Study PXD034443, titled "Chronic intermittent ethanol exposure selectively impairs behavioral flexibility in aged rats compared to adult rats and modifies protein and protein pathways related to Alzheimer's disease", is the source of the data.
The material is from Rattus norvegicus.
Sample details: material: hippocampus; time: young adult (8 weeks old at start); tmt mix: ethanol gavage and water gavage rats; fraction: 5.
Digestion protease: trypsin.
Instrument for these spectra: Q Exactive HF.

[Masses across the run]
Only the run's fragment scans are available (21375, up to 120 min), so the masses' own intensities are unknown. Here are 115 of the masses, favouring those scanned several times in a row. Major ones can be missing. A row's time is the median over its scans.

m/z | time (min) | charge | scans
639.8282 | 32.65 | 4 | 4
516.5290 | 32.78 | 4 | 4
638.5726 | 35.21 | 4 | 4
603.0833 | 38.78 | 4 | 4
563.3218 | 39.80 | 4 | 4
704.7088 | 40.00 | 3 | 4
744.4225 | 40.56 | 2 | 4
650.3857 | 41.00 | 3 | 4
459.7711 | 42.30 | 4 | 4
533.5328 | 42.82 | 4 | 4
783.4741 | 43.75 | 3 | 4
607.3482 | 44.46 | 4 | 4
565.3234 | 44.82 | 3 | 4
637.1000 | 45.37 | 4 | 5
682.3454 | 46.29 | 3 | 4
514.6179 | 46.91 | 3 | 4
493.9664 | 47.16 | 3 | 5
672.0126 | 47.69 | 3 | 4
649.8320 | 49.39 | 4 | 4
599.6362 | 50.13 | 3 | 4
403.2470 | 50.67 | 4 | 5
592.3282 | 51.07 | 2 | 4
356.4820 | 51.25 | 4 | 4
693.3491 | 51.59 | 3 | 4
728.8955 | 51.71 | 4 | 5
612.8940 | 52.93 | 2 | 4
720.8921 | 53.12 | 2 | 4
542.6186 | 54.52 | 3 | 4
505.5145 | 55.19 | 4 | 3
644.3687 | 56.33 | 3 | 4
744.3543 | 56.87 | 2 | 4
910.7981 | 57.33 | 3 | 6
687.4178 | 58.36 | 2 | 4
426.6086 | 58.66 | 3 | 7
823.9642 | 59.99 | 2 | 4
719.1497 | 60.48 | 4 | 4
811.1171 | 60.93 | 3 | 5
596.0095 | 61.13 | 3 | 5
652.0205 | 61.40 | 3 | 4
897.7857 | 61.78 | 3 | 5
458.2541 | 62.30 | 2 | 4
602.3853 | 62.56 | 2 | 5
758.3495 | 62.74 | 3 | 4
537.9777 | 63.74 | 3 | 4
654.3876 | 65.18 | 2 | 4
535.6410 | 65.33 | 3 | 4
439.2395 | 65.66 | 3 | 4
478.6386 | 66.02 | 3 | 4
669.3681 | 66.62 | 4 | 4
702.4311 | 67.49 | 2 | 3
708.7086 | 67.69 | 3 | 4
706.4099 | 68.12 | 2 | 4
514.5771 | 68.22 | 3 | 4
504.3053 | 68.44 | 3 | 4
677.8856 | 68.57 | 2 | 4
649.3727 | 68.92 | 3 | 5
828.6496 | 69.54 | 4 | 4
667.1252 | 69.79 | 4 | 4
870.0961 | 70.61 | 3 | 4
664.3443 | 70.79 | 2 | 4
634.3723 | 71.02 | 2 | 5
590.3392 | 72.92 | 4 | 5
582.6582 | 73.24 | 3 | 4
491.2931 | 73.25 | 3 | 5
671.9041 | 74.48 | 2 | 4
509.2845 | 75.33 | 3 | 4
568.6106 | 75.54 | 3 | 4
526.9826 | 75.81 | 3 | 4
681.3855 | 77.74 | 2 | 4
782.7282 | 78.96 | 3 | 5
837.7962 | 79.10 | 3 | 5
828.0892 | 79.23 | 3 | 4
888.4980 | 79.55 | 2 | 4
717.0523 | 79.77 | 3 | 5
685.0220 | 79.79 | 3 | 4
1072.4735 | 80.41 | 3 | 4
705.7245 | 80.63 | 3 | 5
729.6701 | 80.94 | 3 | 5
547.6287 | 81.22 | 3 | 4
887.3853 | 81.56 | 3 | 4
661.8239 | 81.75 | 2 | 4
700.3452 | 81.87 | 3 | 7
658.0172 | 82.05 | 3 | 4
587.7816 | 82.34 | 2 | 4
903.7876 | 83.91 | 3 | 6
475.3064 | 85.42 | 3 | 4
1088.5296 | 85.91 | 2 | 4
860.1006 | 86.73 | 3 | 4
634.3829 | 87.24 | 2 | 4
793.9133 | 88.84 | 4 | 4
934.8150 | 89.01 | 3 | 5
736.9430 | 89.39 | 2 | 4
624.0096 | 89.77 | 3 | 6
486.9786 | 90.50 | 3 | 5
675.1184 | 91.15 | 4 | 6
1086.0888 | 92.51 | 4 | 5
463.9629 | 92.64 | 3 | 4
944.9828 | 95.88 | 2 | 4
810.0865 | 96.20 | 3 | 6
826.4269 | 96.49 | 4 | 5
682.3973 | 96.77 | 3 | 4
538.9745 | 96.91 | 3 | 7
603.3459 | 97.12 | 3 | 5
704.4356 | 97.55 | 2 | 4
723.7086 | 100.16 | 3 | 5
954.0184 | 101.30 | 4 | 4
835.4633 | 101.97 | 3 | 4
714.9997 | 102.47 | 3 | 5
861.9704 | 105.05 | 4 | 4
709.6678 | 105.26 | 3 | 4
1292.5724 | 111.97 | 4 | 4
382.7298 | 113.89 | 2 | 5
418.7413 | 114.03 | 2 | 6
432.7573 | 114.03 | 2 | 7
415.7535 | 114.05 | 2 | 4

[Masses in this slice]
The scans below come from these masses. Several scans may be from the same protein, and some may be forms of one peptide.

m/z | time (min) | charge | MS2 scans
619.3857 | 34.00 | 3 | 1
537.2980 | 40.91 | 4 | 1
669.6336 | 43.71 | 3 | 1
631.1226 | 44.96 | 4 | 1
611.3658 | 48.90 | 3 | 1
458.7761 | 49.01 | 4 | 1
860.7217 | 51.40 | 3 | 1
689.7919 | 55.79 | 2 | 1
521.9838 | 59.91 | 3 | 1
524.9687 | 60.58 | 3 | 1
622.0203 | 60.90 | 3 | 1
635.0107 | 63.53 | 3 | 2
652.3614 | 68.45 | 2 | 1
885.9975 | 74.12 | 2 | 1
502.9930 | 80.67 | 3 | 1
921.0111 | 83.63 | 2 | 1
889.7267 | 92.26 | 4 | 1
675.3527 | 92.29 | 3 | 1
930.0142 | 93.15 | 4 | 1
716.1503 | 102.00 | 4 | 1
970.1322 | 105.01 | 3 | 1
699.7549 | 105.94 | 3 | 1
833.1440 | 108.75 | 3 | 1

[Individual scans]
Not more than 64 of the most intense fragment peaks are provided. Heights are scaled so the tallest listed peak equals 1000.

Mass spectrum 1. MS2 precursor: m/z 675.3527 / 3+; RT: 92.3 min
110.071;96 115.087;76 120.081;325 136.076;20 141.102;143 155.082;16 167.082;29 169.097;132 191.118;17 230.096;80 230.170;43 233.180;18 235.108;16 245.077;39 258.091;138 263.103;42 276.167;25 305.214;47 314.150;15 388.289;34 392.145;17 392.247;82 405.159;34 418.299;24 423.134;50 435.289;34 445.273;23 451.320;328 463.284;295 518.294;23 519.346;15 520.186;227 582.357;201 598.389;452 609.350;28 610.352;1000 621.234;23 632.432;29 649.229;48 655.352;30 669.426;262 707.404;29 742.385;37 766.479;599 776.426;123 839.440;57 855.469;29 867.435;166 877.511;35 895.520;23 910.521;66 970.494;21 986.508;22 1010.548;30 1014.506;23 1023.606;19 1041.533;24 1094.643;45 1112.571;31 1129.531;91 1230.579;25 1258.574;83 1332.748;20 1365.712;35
Possible identities:
1. [TMTpro]-SAFPC[Carbamidomethyl]FDEPAFK[TMTpro] (99%)
Assigned peaks: 451.320 is y1 | 598.389 is y2 | 669.426 is y3 | 766.479 is y4 | 895.520 is y5 | 1010.548 is y6 | 392.247 is b1 | 463.284 is b2 | 610.352 is b3 | 707.404 is b4 | 867.435 is b5 | 1014.506 is b6 | 1129.531 is b7 | 1258.574 is b8 | 877.511 is y5-H2O | 445.273 is b2-H2O | 435.289 is a2 | 582.357 is a3 | 839.440 is a5 | 986.508 is a6 | 1230.579 is a8 | 141.102 is int PA-CO | 169.097 is int PA | 230.096 is int PC[Carbamidomethyl]-CO | 235.108 is int FD-CO | 245.077 is int DE | 258.091 is int PC[Carbamidomethyl] | 263.103 is int FD | 392.145 is int FDE | 405.159 is int FPC[Carbamidomethyl] | 423.134 is int C[Carbamidomethyl]FD | 520.186 is int PC[Carbamidomethyl]FD | 649.229 is int PC[Carbamidomethyl]FDE | 120.081 is F immonium | 305.214 is whole tag
Likely co-fragmented peptide: [TMTpro]-LTLYDIAHTPGVAADLSHIETR/4 at m/z 675.12, with 276.167 is y2 | 518.294 is y4 | 519.346 is b2 | 632.432 is b3 | 655.352 is y5 | 742.385 is y6 | 855.469 is y7 | 910.521 is b5 | 970.494 is y8 | 1023.606 is b6 | 1041.533 is y9 | 1094.643 is b7 | 1112.571 is y10 | 1332.748 is b9 | 1365.712 is y13

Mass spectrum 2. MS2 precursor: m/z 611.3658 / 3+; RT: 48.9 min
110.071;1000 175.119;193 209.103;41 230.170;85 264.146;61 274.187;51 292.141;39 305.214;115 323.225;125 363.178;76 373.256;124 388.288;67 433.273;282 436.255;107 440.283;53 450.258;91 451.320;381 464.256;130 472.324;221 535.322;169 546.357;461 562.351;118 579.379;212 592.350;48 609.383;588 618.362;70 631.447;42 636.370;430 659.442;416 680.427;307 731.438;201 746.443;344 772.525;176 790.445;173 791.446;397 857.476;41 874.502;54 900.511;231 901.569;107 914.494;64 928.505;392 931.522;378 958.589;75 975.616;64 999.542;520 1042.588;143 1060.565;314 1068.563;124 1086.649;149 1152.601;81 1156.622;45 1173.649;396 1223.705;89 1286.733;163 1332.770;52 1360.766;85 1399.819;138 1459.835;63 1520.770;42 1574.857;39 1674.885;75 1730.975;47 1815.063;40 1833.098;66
Possible identities:
1. [TMTpro]-QLILEGQHHVVVR (99%)
Assigned peaks: 175.119 is y1 | 274.187 is y2 | 373.256 is y3 | 472.324 is y4 | 609.383 is y5 | 746.443 is y6 | 874.502 is y7 | 931.522 is y8 | 1060.565 is y9 | 1173.649 is y10 | 1286.733 is y11 | 1399.819 is y12 | 433.273 is b1 | 546.357 is b2 | 659.442 is b3 | 772.525 is b4 | 901.569 is b5 | 958.589 is b6 | 1086.649 is b7 | 1223.705 is b8 | 1360.766 is b9 | 1459.835 is b10 | 857.476 is y7-NH3 | 914.494 is y8-NH3 | 1156.622 is y10-NH3 | 631.447 is a3 | 1332.770 is a9 | 110.071 is H immonium | 305.214 is whole tag

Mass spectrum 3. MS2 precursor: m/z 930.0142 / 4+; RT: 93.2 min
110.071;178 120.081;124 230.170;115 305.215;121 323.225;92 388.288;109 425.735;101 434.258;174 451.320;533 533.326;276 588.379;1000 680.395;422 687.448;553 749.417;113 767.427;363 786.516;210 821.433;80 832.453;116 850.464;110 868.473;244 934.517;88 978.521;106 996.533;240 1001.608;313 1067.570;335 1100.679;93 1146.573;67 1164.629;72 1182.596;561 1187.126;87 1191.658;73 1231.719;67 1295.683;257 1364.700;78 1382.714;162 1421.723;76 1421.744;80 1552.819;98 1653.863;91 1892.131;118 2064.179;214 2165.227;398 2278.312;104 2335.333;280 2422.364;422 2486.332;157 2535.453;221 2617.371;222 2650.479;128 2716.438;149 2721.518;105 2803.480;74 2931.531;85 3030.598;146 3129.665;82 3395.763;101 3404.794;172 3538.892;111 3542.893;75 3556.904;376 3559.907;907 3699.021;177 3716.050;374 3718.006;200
Possible identities:
1. [TMTpro]-EVFSTQADLSGITGDK[TMTpro]DLMVSQVVHK[TMTpro] (99%)
Assigned peaks: 451.320 is y1 | 588.379 is y2 | 687.448 is y3 | 786.516 is y4 | 1001.608 is y6 | 1100.679 is y7 | 1231.719 is y8 | 1892.131 is y11 | 2064.179 is y13 | 2165.227 is y14 | 2278.312 is y15 | 2335.333 is y16 | 2422.364 is y17 | 2535.453 is y18 | 2650.479 is y19 | 2721.518 is y20 | 434.258 is b1 | 533.326 is b2 | 680.395 is b3 | 767.427 is b4 | 868.473 is b5 | 996.533 is b6 | 1067.570 is b7 | 1182.596 is b8 | 1295.683 is b9 | 1382.714 is b10 | 1552.819 is b12 | 1653.863 is b13 | 1187.126 is b17++ | 2486.332 is b18 | 2617.371 is b19 | 2716.438 is b20 | 2803.480 is b21 | 2931.531 is b22 | 3030.598 is b23 | 3129.665 is b24 | 749.417 is b4-H2O | 850.464 is b5-H2O | 978.521 is b6-H2O | 1364.700 is b10-H2O | 1421.723 is b11-H2O | 110.071 is H immonium | 120.081 is F immonium | 305.215 is whole tag

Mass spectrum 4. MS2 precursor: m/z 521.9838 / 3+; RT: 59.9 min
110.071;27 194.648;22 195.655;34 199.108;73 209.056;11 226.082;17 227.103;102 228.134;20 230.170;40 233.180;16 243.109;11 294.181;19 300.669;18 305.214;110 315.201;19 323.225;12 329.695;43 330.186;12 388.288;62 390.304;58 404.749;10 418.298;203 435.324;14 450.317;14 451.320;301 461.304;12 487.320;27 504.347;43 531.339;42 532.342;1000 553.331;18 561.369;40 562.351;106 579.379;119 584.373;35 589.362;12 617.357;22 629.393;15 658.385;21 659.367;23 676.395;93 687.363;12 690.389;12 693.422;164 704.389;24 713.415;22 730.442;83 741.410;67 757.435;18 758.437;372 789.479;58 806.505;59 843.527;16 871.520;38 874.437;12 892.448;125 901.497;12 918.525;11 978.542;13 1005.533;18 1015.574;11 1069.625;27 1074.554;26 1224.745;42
Possible identities:
1. [TMTpro]-INPELNQK[TMTpro] (99%)
Assigned peaks: 451.320 is y1 | 579.379 is y2 | 693.422 is y3 | 806.505 is y4 | 418.298 is b1 | 532.342 is b2 | 629.393 is b3 | 758.437 is b4 | 871.520 is b5 | 561.369 is y2-H2O | 562.351 is y2-NH3 | 676.395 is y3-NH3 | 789.479 is y4-NH3 | 918.525 is y5-NH3 | 1015.574 is y6-NH3 | 741.410 is b4-NH3 | 390.304 is a1 | 504.347 is a2 | 730.442 is a4 | 843.527 is a5 | 199.108 is int PE-CO | 227.103 is int PE | 228.134 is int LN | 243.109 is int NQ | 305.214 is whole tag

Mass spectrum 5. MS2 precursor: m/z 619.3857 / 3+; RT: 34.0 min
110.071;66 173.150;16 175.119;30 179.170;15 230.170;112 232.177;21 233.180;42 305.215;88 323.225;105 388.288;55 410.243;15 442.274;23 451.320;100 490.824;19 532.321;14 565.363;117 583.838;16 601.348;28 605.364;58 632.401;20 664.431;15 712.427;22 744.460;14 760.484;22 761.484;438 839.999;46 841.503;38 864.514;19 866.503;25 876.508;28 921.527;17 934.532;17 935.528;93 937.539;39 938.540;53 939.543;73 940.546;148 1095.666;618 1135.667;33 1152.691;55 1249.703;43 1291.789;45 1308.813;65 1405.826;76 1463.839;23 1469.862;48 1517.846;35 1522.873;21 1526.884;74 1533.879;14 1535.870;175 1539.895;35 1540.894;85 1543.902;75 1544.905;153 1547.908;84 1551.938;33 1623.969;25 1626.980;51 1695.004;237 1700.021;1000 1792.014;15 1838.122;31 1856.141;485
Possible identities:
1. [TMTpro]-KDK[TMTpro]DPVNK[TMTpro] (55%)
2. K[TMTpro]DK[TMTpro]DPVNK[TMTpro] (40%)
Positional isomers that this scan does not fully resolve.
Assigned peaks, taking the likeliest candidate: 451.320 is y1 | 565.363 is y2 | 664.431 is y3 | 761.484 is y4 | 876.508 is y5 | 1308.813 is y6 | 712.427 is y7++ | 490.824 is b3++ | 1095.666 is b4 | 1291.789 is b6 | 1405.826 is b7 | 744.460 is y4-NH3 | 1856.141 is precursor | 305.215 is whole tag

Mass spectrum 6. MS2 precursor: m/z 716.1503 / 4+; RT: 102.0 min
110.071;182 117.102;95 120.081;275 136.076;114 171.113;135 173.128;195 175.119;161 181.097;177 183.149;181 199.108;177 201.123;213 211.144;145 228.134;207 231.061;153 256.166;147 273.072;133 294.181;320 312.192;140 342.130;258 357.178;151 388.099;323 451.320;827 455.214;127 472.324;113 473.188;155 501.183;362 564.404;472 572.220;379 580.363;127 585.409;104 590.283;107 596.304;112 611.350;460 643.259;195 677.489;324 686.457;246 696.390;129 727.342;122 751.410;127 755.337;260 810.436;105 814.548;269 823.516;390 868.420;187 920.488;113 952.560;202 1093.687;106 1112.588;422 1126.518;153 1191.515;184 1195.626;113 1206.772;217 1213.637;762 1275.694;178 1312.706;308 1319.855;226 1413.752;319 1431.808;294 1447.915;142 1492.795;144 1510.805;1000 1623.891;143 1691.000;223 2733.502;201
Possible identities:
1. VQELSLSAPLTVLPTVTC[Carbamidomethyl]EHTIAILR (99%)
Assigned peaks: 175.119 is y1 | 472.324 is y4 | 585.409 is y5 | 686.457 is y6 | 823.516 is y7 | 952.560 is y8 | 1112.588 is y9 | 1213.637 is y10 | 1312.706 is y11 | 1413.752 is y12 | 1510.805 is y13 | 1623.891 is y14 | 228.134 is b2 | 357.178 is b3 | 1195.626 is b22++ | 1492.795 is y13-H2O | 810.436 is b8-H2O | 1431.808 is b14-NH3 | 294.181 is int PLT-H2O | 312.192 is int PLT | 110.071 is H immonium

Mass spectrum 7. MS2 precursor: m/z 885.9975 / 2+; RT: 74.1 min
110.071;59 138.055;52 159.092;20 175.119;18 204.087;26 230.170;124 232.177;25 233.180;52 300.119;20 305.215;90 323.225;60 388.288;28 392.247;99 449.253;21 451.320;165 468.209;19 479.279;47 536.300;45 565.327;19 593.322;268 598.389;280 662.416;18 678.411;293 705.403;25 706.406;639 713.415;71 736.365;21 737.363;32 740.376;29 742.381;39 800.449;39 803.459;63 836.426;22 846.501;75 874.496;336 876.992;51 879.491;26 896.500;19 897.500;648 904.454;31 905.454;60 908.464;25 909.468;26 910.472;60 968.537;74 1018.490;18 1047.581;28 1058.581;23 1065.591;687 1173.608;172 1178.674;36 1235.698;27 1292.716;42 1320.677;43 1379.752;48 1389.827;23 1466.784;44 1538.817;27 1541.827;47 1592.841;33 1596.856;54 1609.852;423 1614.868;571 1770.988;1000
Possible identities:
1. [TMTpro]-SSGGLPAPSDFK[TMTpro] (99%)
Assigned peaks: 451.320 is y1 | 598.389 is y2 | 713.415 is y3 | 800.449 is y4 | 897.500 is y5 | 968.537 is y6 | 1065.591 is y7 | 1178.674 is y8 | 1235.698 is y9 | 1292.716 is y10 | 1379.752 is y11 | 392.247 is b1 | 479.279 is b2 | 536.300 is b3 | 593.322 is b4 | 706.406 is b5 | 803.459 is b6 | 874.496 is b7 | 1058.581 is b9 | 1173.608 is b10 | 1320.677 is b11 | 879.491 is y5-H2O | 1047.581 is y7-H2O | 565.327 is a4 | 678.411 is a5 | 846.501 is a7 | 876.992 is precursor-H2O++ | 1770.988 is precursor | 300.119 is int PSD | 468.209 is int PAPSD | 305.215 is whole tag

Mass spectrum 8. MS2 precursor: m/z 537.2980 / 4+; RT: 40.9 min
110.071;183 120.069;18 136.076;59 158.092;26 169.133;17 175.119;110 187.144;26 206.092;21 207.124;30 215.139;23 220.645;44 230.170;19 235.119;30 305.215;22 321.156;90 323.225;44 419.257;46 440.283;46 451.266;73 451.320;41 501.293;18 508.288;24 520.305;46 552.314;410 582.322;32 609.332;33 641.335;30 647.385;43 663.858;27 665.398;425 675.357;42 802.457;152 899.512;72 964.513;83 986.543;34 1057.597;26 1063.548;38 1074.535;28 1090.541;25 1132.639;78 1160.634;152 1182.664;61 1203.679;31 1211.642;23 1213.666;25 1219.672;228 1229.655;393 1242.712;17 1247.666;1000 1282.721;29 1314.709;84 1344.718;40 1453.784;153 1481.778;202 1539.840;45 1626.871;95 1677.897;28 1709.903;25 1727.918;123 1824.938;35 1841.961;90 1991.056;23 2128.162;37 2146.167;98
Possible identities:
1. [TMTpro]-NTSSNRPVSPHLTIYR (99%)
Assigned peaks: 175.119 is y1 | 451.266 is y3 | 552.314 is y4 | 665.398 is y5 | 802.457 is y6 | 899.512 is y7 | 986.543 is y8 | 1182.664 is y10 | 1539.840 is y13 | 1626.871 is y14 | 1727.918 is y15 | 419.257 is b1 | 520.305 is b2 | 964.513 is b6 | 1160.634 is b8 | 1247.666 is b9 | 1344.718 is b10 | 1481.778 is b11 | 158.092 is y1-NH3 | 321.156 is y2-NH3 | 647.385 is y5-H2O | 1709.903 is y15-H2O | 1229.655 is b9-H2O | 663.858 is b10-H2O++ | 1677.897 is b13-H2O | 1132.639 is a8 | 1219.672 is a9 | 1453.784 is a11 | 2146.167 is precursor | 187.144 is int LT-CO | 207.124 is int PH-CO | 215.139 is int LT | 235.119 is int PH | 110.071 is H immonium | 136.076 is Y immonium | 305.215 is whole tag

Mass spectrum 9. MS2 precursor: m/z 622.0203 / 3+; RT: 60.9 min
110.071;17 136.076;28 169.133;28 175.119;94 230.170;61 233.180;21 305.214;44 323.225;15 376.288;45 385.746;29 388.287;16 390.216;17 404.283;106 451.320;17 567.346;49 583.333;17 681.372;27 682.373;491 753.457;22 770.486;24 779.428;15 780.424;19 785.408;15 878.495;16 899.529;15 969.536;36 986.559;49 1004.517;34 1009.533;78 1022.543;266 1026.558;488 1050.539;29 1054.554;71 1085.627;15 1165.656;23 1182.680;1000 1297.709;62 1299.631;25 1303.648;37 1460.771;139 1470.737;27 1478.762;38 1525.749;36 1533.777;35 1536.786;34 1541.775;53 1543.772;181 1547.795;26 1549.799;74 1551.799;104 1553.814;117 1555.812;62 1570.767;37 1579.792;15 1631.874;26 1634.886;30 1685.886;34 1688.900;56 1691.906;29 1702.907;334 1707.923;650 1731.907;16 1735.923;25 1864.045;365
Possible identities:
1. [TMTpro]-VYDPVSEYK[TMTpro]R (99%)
Assigned peaks: 175.119 is y1 | 770.486 is y3 | 385.746 is y3++ | 899.529 is y4 | 986.559 is y5 | 1085.627 is y6 | 1182.680 is y7 | 1297.709 is y8 | 1460.771 is y9 | 404.283 is b1 | 567.346 is b2 | 682.373 is b3 | 779.428 is b4 | 878.495 is b5 | 753.457 is y3-NH3 | 969.536 is y5-NH3 | 1165.656 is y7-NH3 | 583.333 is y7-NH3++ | 376.288 is a1 | 1864.045 is precursor | 136.076 is Y immonium | 305.214 is whole tag

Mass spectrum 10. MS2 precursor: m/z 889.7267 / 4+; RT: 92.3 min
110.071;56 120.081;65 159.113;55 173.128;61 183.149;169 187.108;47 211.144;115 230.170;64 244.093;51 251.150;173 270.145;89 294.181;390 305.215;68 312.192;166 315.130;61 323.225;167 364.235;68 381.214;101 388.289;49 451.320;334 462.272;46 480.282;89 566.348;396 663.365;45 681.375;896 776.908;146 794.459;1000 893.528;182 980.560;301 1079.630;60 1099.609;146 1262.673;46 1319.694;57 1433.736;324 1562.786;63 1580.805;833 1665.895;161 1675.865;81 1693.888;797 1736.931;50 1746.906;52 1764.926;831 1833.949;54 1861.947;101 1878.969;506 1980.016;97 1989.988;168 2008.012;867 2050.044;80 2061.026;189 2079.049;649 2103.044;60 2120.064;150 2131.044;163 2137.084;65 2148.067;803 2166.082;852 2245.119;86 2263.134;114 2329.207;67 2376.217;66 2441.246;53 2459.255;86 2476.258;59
Possible identities:
1. [TMTpro]-LHLQSTDYGNFLANEASPLTVSVIDDK[TMTpro] (98%)
Assigned peaks: 451.320 is y1 | 566.348 is y2 | 681.375 is y3 | 794.459 is y4 | 893.528 is y5 | 980.560 is y6 | 1079.630 is y7 | 1099.609 is b7 | 1262.673 is b8 | 1319.694 is b9 | 1433.736 is b10 | 1580.805 is b11 | 1693.888 is b12 | 1764.926 is b13 | 1878.969 is b14 | 2008.012 is b15 | 2079.049 is b16 | 2166.082 is b17 | 2263.134 is b18 | 2376.217 is b19 | 663.365 is y3-H2O | 1562.786 is b11-H2O | 1675.865 is b12-H2O | 1746.906 is b13-H2O | 1861.947 is b14-NH3 | 1989.988 is b15-H2O | 2061.026 is b16-H2O | 2148.067 is b17-H2O | 2245.119 is b18-H2O | 2459.255 is b20-H2O | 1665.895 is a12 | 1736.931 is a13 | 1980.016 is a15 | 159.113 is int VS-CO | 183.149 is int PL-CO | 187.108 is int VS | 211.144 is int PL | 244.093 is int NE | 251.150 is int HL | 294.181 is int PLT-H2O | 312.192 is int PLT | 315.130 is int ANE | 110.071 is H immonium | 120.081 is F immonium | 305.215 is whole tag

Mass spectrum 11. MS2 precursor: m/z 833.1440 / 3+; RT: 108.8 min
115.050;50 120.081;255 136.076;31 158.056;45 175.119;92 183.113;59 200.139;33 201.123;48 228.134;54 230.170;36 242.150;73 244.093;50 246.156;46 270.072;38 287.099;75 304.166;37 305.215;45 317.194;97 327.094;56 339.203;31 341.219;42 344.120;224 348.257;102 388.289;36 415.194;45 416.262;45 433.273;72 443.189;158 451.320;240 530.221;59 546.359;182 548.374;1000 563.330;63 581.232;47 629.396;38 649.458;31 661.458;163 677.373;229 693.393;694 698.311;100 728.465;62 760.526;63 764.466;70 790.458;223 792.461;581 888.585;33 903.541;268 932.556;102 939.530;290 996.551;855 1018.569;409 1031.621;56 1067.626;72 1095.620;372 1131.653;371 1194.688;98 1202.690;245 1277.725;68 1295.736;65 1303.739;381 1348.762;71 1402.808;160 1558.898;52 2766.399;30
Possible identities:
1. [TMTpro]-QLM[Oxidation]VFGVVTAIDLLNFVAAR (99%)
Assigned peaks: 175.119 is y1 | 246.156 is y2 | 317.194 is y3 | 416.262 is y4 | 563.330 is y5 | 677.373 is y6 | 790.458 is y7 | 903.541 is y8 | 1018.569 is y9 | 1131.653 is y10 | 1202.690 is y11 | 1303.739 is y12 | 1402.808 is y13 | 1558.898 is y15 | 433.273 is b1 | 546.359 is b2 | 693.393 is b3 | 792.461 is b4 | 939.530 is b5 | 996.551 is b6 | 1095.620 is b7 | 1194.688 is b8 | 1295.736 is b9 | 629.396 is b3-CH4SO | 728.465 is b4-CH4SO | 932.556 is b6-CH4SO | 1031.621 is b7-CH4SO | 1277.725 is b9-H2O | 1348.762 is b10-H2O | 764.466 is a4 | 1067.626 is a7 | 183.113 is int VT-H2O | 200.139 is int LN-CO | 201.123 is int VT | 228.134 is int LN | 242.150 is int VAA | 304.166 is int VFG | 341.219 is int LLN | 120.081 is F immonium | 305.215 is whole tag

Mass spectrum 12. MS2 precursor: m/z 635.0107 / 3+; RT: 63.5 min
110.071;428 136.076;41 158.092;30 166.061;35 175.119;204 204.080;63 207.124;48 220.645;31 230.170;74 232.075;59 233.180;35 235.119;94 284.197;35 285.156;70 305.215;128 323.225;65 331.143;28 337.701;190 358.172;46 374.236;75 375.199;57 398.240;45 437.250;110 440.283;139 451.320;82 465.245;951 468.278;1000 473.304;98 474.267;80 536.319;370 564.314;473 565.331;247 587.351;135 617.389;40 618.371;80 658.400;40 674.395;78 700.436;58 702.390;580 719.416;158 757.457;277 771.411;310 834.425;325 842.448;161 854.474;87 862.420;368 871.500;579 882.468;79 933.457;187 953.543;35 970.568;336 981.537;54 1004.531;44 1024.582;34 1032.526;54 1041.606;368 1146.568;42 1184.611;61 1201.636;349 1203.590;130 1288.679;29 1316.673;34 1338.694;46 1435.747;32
Possible identities:
1. [TMTpro]-YPHC[Carbamidomethyl]AVNGLLVAER (99%)
Assigned peaks: 175.119 is y1 | 375.199 is y3 | 474.267 is y4 | 587.351 is y5 | 700.436 is y6 | 757.457 is y7 | 871.500 is y8 | 970.568 is y9 | 1041.606 is y10 | 1201.636 is y11 | 1338.694 is y12 | 1435.747 is y13 | 468.278 is b1 | 565.331 is b2 | 702.390 is b3 | 862.420 is b4 | 933.457 is b5 | 1032.526 is b6 | 1146.568 is b7 | 1203.590 is b8 | 1316.673 is b9 | 158.092 is y1-NH3 | 358.172 is y3-NH3 | 854.474 is y8-NH3 | 953.543 is y9-NH3 | 1024.582 is y10-NH3 | 1184.611 is y11-NH3 | 440.283 is a1 | 674.395 is a3 | 834.425 is a4 | 1004.531 is a6 | 1288.679 is a9 | 204.080 is int C[Carbamidomethyl]A-CO | 207.124 is int PH-CO | 232.075 is int C[Carbamidomethyl]A | 235.119 is int PH | 284.197 is int GLL | 285.156 is int AVN | 331.143 is int C[Carbamidomethyl]AV | 398.240 is int NGLL | 110.071 is H immonium | 136.076 is Y immonium | 305.215 is whole tag

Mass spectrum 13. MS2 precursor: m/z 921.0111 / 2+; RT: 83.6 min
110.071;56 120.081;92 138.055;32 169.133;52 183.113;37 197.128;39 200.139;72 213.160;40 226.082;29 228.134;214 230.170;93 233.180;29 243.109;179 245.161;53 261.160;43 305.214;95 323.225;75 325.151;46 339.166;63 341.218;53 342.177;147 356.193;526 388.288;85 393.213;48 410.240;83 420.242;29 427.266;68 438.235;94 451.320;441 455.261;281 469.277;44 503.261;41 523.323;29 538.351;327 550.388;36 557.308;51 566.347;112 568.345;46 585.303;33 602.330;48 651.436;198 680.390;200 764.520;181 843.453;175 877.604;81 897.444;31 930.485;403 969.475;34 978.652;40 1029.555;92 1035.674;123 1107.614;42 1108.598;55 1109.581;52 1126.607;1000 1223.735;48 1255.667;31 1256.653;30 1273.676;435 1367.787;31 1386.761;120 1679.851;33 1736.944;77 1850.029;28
Possible identities:
1. LNQVIFPVSYNDK[TMTpro] (99%)
Assigned peaks: 451.320 is y1 | 566.347 is y2 | 680.390 is y3 | 843.453 is y4 | 930.485 is y5 | 1029.555 is y6 | 1126.607 is y7 | 1273.676 is y8 | 1386.761 is y9 | 228.134 is b2 | 356.193 is b3 | 455.261 is b4 | 568.345 is b5 | 1108.598 is y7-H2O | 1109.581 is y7-NH3 | 1255.667 is y8-H2O | 1256.653 is y8-NH3 | 339.166 is b3-NH3 | 438.235 is b4-NH3 | 200.139 is a2 | 427.266 is a4 | 169.133 is int PV-CO | 197.128 is int PV | 213.160 is int VI | 243.109 is int NQ | 261.160 is int IF | 341.218 is int QVI | 342.177 is int NQV | 120.081 is F immonium | 305.214 is whole tag

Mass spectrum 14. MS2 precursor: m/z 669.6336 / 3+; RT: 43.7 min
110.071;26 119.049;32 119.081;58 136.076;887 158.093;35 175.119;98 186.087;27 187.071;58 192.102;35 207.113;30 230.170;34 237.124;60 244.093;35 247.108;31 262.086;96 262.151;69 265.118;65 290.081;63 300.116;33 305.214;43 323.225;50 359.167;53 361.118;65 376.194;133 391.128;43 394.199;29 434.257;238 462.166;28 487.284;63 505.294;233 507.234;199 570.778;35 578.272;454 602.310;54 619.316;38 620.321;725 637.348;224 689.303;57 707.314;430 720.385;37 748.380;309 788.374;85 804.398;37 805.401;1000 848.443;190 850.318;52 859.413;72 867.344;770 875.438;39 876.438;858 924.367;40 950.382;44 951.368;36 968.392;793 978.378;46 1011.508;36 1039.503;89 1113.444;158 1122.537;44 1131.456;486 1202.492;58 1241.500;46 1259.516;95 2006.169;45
Possible identities:
1. [TMTpro]-EADQGAYTC[Carbamidomethyl]EAMNSR (99%)
Assigned peaks: 175.119 is y1 | 262.151 is y2 | 376.194 is y3 | 507.234 is y4 | 578.272 is y5 | 707.314 is y6 | 867.344 is y7 | 968.392 is y8 | 1131.456 is y9 | 1202.492 is y10 | 1259.516 is y11 | 434.257 is b1 | 505.294 is b2 | 620.321 is b3 | 748.380 is b4 | 805.401 is b5 | 876.438 is b6 | 1039.503 is b7 | 158.093 is y1-NH3 | 359.167 is y3-NH3 | 689.303 is y6-H2O | 850.318 is y7-NH3 | 950.382 is y8-H2O | 951.368 is y8-NH3 | 1113.444 is y9-H2O | 1241.500 is y11-H2O | 487.284 is b2-H2O | 602.310 is b3-H2O | 788.374 is b5-NH3 | 859.413 is b6-NH3 | 1122.537 is b8-H2O | 720.385 is a4 | 848.443 is a6 | 1011.508 is a7 | 186.087 is int QG | 187.071 is int AD | 237.124 is int YT-CO | 244.093 is int DQ | 247.108 is int YT-H2O | 262.086 is int TC[Carbamidomethyl] | 265.118 is int YT | 290.081 is int C[Carbamidomethyl]E | 361.118 is int C[Carbamidomethyl]EA | 391.128 is int TC[Carbamidomethyl]E | 462.166 is int TC[Carbamidomethyl]EA | 136.076 is Y immonium | 305.214 is whole tag

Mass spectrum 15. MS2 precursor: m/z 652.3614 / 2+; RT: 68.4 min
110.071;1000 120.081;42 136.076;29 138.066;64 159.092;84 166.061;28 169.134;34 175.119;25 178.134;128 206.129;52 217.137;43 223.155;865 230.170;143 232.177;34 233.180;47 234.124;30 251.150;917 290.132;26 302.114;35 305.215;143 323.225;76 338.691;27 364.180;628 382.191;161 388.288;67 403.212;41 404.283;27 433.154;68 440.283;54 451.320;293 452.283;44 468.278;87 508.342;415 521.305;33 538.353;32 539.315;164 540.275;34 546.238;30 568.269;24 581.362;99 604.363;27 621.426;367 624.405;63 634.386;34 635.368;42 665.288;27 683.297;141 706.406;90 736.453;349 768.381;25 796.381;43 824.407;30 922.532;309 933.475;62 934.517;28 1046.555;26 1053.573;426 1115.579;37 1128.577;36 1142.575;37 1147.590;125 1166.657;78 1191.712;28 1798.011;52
Possible identities:
1. HLMWDLGK[TMTpro] (99%)
Assigned peaks: 451.320 is y1 | 508.342 is y2 | 621.426 is y3 | 736.453 is y4 | 922.532 is y5 | 1053.573 is y6 | 1166.657 is y7 | 251.150 is b2 | 382.191 is b3 | 568.269 is b4 | 683.297 is b5 | 796.381 is b6 | 364.180 is b3-H2O | 665.288 is b5-H2O | 223.155 is a2 | 540.275 is a4 | 302.114 is int WD | 433.154 is int MWD | 546.238 is int LMWD | 110.071 is H immonium | 159.092 is W immonium | 305.215 is whole tag

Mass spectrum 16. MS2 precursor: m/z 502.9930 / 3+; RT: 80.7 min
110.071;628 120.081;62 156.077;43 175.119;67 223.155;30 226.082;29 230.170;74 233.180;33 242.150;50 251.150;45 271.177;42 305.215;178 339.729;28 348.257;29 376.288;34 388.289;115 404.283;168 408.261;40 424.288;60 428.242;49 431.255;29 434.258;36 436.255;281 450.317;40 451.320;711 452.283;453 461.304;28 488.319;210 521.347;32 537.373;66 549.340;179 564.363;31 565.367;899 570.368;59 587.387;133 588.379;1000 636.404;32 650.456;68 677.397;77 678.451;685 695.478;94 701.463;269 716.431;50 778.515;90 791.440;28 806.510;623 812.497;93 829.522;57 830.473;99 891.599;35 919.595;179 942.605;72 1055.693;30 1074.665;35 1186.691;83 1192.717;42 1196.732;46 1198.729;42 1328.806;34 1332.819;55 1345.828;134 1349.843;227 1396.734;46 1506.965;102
Possible identities:
1. [TMTpro]-FLLQLHK[TMTpro] (99%)
Assigned peaks: 451.320 is y1 | 588.379 is y2 | 701.463 is y3 | 829.522 is y4 | 942.605 is y5 | 1055.693 is y6 | 452.283 is b1 | 565.367 is b2 | 678.451 is b3 | 806.510 is b4 | 919.595 is b5 | 570.368 is y2-H2O | 812.497 is y4-NH3 | 424.288 is a1 | 537.373 is a2 | 650.456 is a3 | 778.515 is a4 | 891.599 is a5 | 1506.965 is precursor | 223.155 is int LH-CO | 242.150 is int LQ | 251.150 is int LH | 110.071 is H immonium | 120.081 is F immonium | 305.215 is whole tag

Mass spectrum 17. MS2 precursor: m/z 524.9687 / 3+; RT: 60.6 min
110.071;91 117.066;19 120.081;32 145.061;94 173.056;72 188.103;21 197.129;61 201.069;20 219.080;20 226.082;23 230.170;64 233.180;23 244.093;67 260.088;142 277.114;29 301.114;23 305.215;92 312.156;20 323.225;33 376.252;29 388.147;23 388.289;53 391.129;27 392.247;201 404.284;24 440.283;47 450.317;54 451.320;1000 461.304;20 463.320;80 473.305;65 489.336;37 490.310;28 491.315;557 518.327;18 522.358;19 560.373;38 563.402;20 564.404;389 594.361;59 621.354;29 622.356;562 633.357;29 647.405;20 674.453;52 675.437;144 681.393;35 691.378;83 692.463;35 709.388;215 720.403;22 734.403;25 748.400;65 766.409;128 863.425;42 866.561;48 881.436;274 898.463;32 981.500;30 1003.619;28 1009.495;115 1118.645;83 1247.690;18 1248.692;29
Possible identities:
1. [TMTpro]-SVMSGDQLK[TMTpro] (99%)
Assigned peaks: 451.320 is y1 | 564.404 is y2 | 692.463 is y3 | 392.247 is b1 | 491.315 is b2 | 622.356 is b3 | 709.388 is b4 | 766.409 is b5 | 881.436 is b6 | 1009.495 is b7 | 674.453 is y3-H2O | 675.437 is y3-NH3 | 473.305 is b2-H2O | 691.378 is b4-H2O | 748.400 is b5-H2O | 863.425 is b6-H2O | 463.320 is a2 | 594.361 is a3 | 681.393 is a4 | 981.500 is a7 | 117.066 is int SG-CO | 145.061 is int SG | 173.056 is int GD | 201.069 is int MS-H2O | 219.080 is int MS | 244.093 is int DQ | 260.088 is int SGD | 301.114 is int GDQ | 388.147 is int SGDQ | 391.129 is int MSGD | 305.215 is whole tag

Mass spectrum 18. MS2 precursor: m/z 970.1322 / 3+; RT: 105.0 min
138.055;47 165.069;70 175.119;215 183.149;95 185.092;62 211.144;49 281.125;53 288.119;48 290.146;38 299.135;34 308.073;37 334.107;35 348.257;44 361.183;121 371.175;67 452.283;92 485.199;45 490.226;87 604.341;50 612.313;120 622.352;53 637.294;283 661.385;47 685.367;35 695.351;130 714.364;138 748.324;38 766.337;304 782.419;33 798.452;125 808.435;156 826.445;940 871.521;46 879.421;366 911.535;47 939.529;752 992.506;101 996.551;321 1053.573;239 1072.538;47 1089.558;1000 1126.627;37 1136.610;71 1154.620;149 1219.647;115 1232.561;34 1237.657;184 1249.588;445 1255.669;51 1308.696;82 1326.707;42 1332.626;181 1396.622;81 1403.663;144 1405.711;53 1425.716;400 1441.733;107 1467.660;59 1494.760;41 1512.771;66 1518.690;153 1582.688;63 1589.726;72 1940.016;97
Possible identities:
1. [TMTpro]-FC[Carbamidomethyl]TLLGGTTADAM[Oxidation]C[Carbamidomethyl]PILEFEADR (99%)
Assigned peaks: 175.119 is y1 | 290.146 is y2 | 361.183 is y3 | 490.226 is y4 | 637.294 is y5 | 766.337 is y6 | 879.421 is y7 | 992.506 is y8 | 1089.558 is y9 | 1249.588 is y10 | 1396.622 is y11 | 1467.660 is y12 | 1582.688 is y13 | 452.283 is b1 | 612.313 is b2 | 826.445 is b4 | 939.529 is b5 | 996.551 is b6 | 1053.573 is b7 | 1154.620 is b8 | 1255.669 is b9 | 1326.707 is b10 | 1441.733 is b11 | 1512.771 is b12 | 748.324 is y6-H2O | 1072.538 is y9-NH3 | 1232.561 is y10-NH3 | 1332.626 is y11-CH4SO | 1403.663 is y12-CH4SO | 1518.690 is y13-CH4SO | 1589.726 is y14-CH4SO | 695.351 is b3-H2O | 808.435 is b4-H2O | 1136.610 is b8-H2O | 1237.657 is b9-H2O | 1308.696 is b10-H2O | 1494.760 is b12-H2O | 685.367 is a3 | 798.452 is a4 | 911.535 is a5 | 1126.627 is a8 | 183.149 is int PI-CO | 211.144 is int PI | 288.119 is int TAD | 308.073 is int M[Oxidation]C[Carbamidomethyl] | 334.107 is int DAM[Oxidation] | 371.175 is int C[Carbamidomethyl]PI

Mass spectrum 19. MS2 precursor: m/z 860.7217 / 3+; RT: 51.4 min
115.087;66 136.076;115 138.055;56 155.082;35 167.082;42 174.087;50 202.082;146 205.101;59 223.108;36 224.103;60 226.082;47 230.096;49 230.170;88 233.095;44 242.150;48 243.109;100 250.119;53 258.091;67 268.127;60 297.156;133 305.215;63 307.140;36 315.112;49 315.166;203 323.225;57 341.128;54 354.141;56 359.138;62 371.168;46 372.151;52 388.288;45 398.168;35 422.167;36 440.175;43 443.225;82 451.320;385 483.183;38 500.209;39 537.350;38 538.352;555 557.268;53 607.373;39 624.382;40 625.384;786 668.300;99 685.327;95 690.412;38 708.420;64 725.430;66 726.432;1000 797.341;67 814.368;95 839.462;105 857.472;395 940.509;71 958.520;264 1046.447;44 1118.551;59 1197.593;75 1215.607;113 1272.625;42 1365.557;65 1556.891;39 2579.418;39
Possible identities:
1. NSIQNQESYEDGPC[Carbamidomethyl]TMTSSK[TMTpro] (99%)
Assigned peaks: 451.320 is y1 | 538.352 is y2 | 625.384 is y3 | 726.432 is y4 | 857.472 is y5 | 958.520 is y6 | 1118.551 is y7 | 1215.607 is y8 | 1272.625 is y9 | 202.082 is b2 | 315.166 is b3 | 443.225 is b4 | 557.268 is b5 | 685.327 is b6 | 814.368 is b7 | 1365.557 is b12 | 607.373 is y3-H2O | 708.420 is y4-H2O | 839.462 is y5-H2O | 940.509 is y6-H2O | 1197.593 is y8-H2O | 297.156 is b3-H2O | 668.300 is b6-NH3 | 797.341 is b7-NH3 | 1046.447 is b9-H2O | 174.087 is a2 | 155.082 is int GP | 205.101 is int TM-CO | 230.096 is int PC[Carbamidomethyl]-CO | 233.095 is int TM | 242.150 is int IQ | 243.109 is int QN | 258.091 is int PC[Carbamidomethyl] | 315.112 is int GPC[Carbamidomethyl] | 341.128 is int PC[Carbamidomethyl]T-H2O | 354.141 is int NQE-H2O | 359.138 is int PC[Carbamidomethyl]T | 371.168 is int QNQ | 372.151 is int NQE | 500.209 is int QNQE | 136.076 is Y immonium | 305.215 is whole tag

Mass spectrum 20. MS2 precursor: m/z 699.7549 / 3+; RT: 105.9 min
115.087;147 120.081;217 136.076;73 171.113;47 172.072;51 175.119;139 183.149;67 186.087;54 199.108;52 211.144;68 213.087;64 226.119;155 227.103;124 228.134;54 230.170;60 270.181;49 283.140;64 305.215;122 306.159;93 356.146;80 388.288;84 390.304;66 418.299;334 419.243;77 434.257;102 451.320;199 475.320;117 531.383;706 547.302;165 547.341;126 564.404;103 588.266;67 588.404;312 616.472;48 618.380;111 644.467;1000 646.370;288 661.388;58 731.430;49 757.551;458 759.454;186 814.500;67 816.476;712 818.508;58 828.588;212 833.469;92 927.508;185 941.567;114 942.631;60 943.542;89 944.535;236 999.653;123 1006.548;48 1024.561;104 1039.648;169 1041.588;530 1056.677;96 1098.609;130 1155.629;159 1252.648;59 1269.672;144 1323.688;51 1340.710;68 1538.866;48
Possible identities:
1. [TMTpro]-LIILANGGPQGLVQIMR (99%)
Assigned peaks: 175.119 is y1 | 306.159 is y2 | 419.243 is y3 | 547.302 is y4 | 646.370 is y5 | 759.454 is y6 | 816.476 is y7 | 944.535 is y8 | 1041.588 is y9 | 1098.609 is y10 | 1155.629 is y11 | 1269.672 is y12 | 1340.710 is y13 | 418.299 is b1 | 531.383 is b2 | 644.467 is b3 | 757.551 is b4 | 828.588 is b5 | 942.631 is b6 | 999.653 is b7 | 1056.677 is b8 | 927.508 is y8-NH3 | 1024.561 is y9-NH3 | 1252.648 is y12-NH3 | 1323.688 is y13-NH3 | 1039.648 is b8-NH3 | 390.304 is a1 | 616.472 is a3 | 171.113 is int GL | 172.072 is int NG | 186.087 is int AN | 226.119 is int PQ | 228.134 is int VQ | 270.181 is int GLV | 283.140 is int GPQ | 305.215 is whole tag

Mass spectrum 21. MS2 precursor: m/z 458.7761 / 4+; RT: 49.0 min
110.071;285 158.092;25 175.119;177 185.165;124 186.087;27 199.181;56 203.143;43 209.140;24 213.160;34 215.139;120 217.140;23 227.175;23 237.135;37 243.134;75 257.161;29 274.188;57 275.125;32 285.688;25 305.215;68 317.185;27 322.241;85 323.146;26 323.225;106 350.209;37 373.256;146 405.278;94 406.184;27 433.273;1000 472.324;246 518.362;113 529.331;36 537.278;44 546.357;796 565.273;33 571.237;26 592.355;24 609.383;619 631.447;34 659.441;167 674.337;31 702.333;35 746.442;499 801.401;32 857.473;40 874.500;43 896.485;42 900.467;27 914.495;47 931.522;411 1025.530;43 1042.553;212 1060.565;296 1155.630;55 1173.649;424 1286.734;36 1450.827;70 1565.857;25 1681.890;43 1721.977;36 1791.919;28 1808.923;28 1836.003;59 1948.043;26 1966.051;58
Same neutral mass as scan 2, in a different charge state and at about the same time. Recurring here: scan 2's y4, y5, y6, y7, y8, y9, y10 and y11.
Possible identities:
1. [TMTpro]-QLILEGQHHVVVR (99%)
Assigned peaks: 175.119 is y1 | 274.188 is y2 | 373.256 is y3 | 472.324 is y4 | 609.383 is y5 | 746.442 is y6 | 874.500 is y7 | 931.522 is y8 | 1060.565 is y9 | 1173.649 is y10 | 1286.734 is y11 | 433.273 is b1 | 546.357 is b2 | 659.441 is b3 | 158.092 is y1-NH3 | 257.161 is y2-NH3 | 592.355 is y5-NH3 | 857.473 is y7-NH3 | 914.495 is y8-NH3 | 1042.553 is y9-H2O | 1155.630 is y10-H2O | 529.331 is b2-NH3 | 405.278 is a1 | 518.362 is a2 | 631.447 is a3 | 186.087 is int GQ | 199.181 is int LI-CO | 209.140 is int HV-CO | 215.139 is int LE-CO | 227.175 is int LI | 237.135 is int HV | 243.134 is int LE | 275.125 is int HH | 323.146 is int GQH | 110.071 is H immonium | 305.215 is whole tag

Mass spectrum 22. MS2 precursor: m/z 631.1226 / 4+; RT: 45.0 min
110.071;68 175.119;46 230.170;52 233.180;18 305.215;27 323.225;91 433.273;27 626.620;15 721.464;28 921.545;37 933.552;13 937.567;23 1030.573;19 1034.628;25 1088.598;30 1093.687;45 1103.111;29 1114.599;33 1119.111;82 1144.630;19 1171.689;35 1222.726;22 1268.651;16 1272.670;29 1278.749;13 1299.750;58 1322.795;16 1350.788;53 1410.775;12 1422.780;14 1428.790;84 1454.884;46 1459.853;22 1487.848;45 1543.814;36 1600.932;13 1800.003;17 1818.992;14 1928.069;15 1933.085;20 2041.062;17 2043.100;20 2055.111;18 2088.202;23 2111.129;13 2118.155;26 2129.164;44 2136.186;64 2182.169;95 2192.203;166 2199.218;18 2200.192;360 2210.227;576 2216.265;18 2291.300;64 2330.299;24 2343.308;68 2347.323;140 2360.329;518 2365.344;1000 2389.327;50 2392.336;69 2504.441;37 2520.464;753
Possible identities:
1. [TMTpro]-QLK[TMTpro]DEGAHLAENK[TMTpro]R (90%)
Assigned peaks: 175.119 is y1 | 721.464 is y3 | 921.545 is y5 | 1034.628 is y6 | 1171.689 is y7 | 1299.750 is y9 | 1428.790 is y10 | 1543.814 is y11 | 433.273 is b1 | 1093.687 is b4 | 1222.726 is b5 | 1350.788 is b7 | 1487.848 is b8 | 1600.932 is b9 | 1410.775 is y10-H2O | 1322.795 is a7 | 1459.853 is a8 | 626.620 is precursor-H2O++++ | 110.071 is H immonium | 305.215 is whole tag

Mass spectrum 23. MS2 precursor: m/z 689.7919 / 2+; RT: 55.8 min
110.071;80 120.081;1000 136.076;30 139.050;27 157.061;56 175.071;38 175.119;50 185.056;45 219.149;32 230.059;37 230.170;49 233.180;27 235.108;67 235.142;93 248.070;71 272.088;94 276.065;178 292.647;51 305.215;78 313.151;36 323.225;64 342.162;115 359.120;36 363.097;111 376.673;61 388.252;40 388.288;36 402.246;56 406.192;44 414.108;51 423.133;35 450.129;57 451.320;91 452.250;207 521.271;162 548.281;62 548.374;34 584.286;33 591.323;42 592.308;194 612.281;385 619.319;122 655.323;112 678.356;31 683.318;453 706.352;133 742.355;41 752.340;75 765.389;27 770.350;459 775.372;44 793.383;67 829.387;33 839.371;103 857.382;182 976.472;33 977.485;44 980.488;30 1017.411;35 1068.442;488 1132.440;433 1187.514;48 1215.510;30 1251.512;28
Possible identities: not identified

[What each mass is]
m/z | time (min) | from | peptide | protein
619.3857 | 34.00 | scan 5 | [TMTpro]-KDK[TMTpro]DPVNK[TMTpro] (site uncertain) | Rps25
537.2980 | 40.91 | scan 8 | [TMTpro]-NTSSNRPVSPHLTIYR | Sdhc
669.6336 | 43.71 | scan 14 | [TMTpro]-EADQGAYTC[Carbamidomethyl]EAMNSR | Hspg2
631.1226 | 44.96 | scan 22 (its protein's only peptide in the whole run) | [TMTpro]-QLK[TMTpro]DEGAHLAENK[TMTpro]R | Ttc33 (rests on one peptide)
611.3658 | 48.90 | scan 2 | [TMTpro]-QLILEGQHHVVVR | Trappc8
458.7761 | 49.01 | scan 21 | [TMTpro]-QLILEGQHHVVVR | Trappc8
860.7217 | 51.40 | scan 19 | NSIQNQESYEDGPC[Carbamidomethyl]TMTSSK[TMTpro] | Trappc8
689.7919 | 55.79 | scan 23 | unlabelled | -
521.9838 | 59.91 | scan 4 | [TMTpro]-INPELNQK[TMTpro] | Map2k3
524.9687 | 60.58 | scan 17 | [TMTpro]-SVMSGDQLK[TMTpro] | Gapvd1
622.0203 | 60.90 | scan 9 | [TMTpro]-VYDPVSEYK[TMTpro]R | Mtmr1
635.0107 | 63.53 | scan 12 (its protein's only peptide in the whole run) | [TMTpro]-YPHC[Carbamidomethyl]AVNGLLVAER | Emc8 (rests on one peptide)
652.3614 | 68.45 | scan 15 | HLMWDLGK[TMTpro] | Sdhc
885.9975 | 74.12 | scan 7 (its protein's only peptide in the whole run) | [TMTpro]-SSGGLPAPSDFK[TMTpro] | Dpp8 (rests on one peptide)
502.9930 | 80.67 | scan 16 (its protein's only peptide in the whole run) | [TMTpro]-FLLQLHK[TMTpro] | Dennd5b (rests on one peptide)
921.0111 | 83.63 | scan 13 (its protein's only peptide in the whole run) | LNQVIFPVSYNDK[TMTpro] | Naa50 (rests on one peptide)
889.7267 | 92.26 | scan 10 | [TMTpro]-LHLQSTDYGNFLANEASPLTVSVIDDK[TMTpro] | Atp6v0d1
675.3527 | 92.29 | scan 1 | [TMTpro]-SAFPC[Carbamidomethyl]FDEPAFK[TMTpro] | Lnpep
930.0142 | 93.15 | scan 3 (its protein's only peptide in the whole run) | [TMTpro]-EVFSTQADLSGITGDK[TMTpro]DLMVSQVVHK[TMTpro] | Serpina3n (rests on one peptide)
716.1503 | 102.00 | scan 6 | VQELSLSAPLTVLPTVTC[Carbamidomethyl]EHTIAILR | Cbs
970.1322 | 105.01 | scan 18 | [TMTpro]-FC[Carbamidomethyl]TLLGGTTADAM[Oxidation]C[Carbamidomethyl]PILEFEADR | Atp6v0d1
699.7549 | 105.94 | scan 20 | [TMTpro]-LIILANGGPQGLVQIMR | Jup
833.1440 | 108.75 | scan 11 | [TMTpro]-QLM[Oxidation]VFGVVTAIDLLNFVAAR | Cbs

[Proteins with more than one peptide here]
- Scans 2, 19 and 21: 2 peptides of Trafficking protein particle complex subunit 8 (Trappc8, F1M9W9). These scans cover residues 252-271 and 1259-1271 of its 1440 residues.
- Scans 6 and 11: 2 peptides of Cystathionine beta-synthase (Cbs, P32232). These scans cover residues 410-435 and 537-556 of its 561 residues.
- Scans 8 and 15: 2 peptides of Succinate dehydrogenase cytochrome b560 subunit, mitochondrial (Sdhc, F7FI92). These scans cover residues 45-60 and 134-141 of its 169 residues.
- Scans 10 and 18: 2 peptides of V-type proton ATPase subunit (Atp6v0d1, Q5M7T6). These scans cover residues 47-73 and 196-218 of its 351 residues.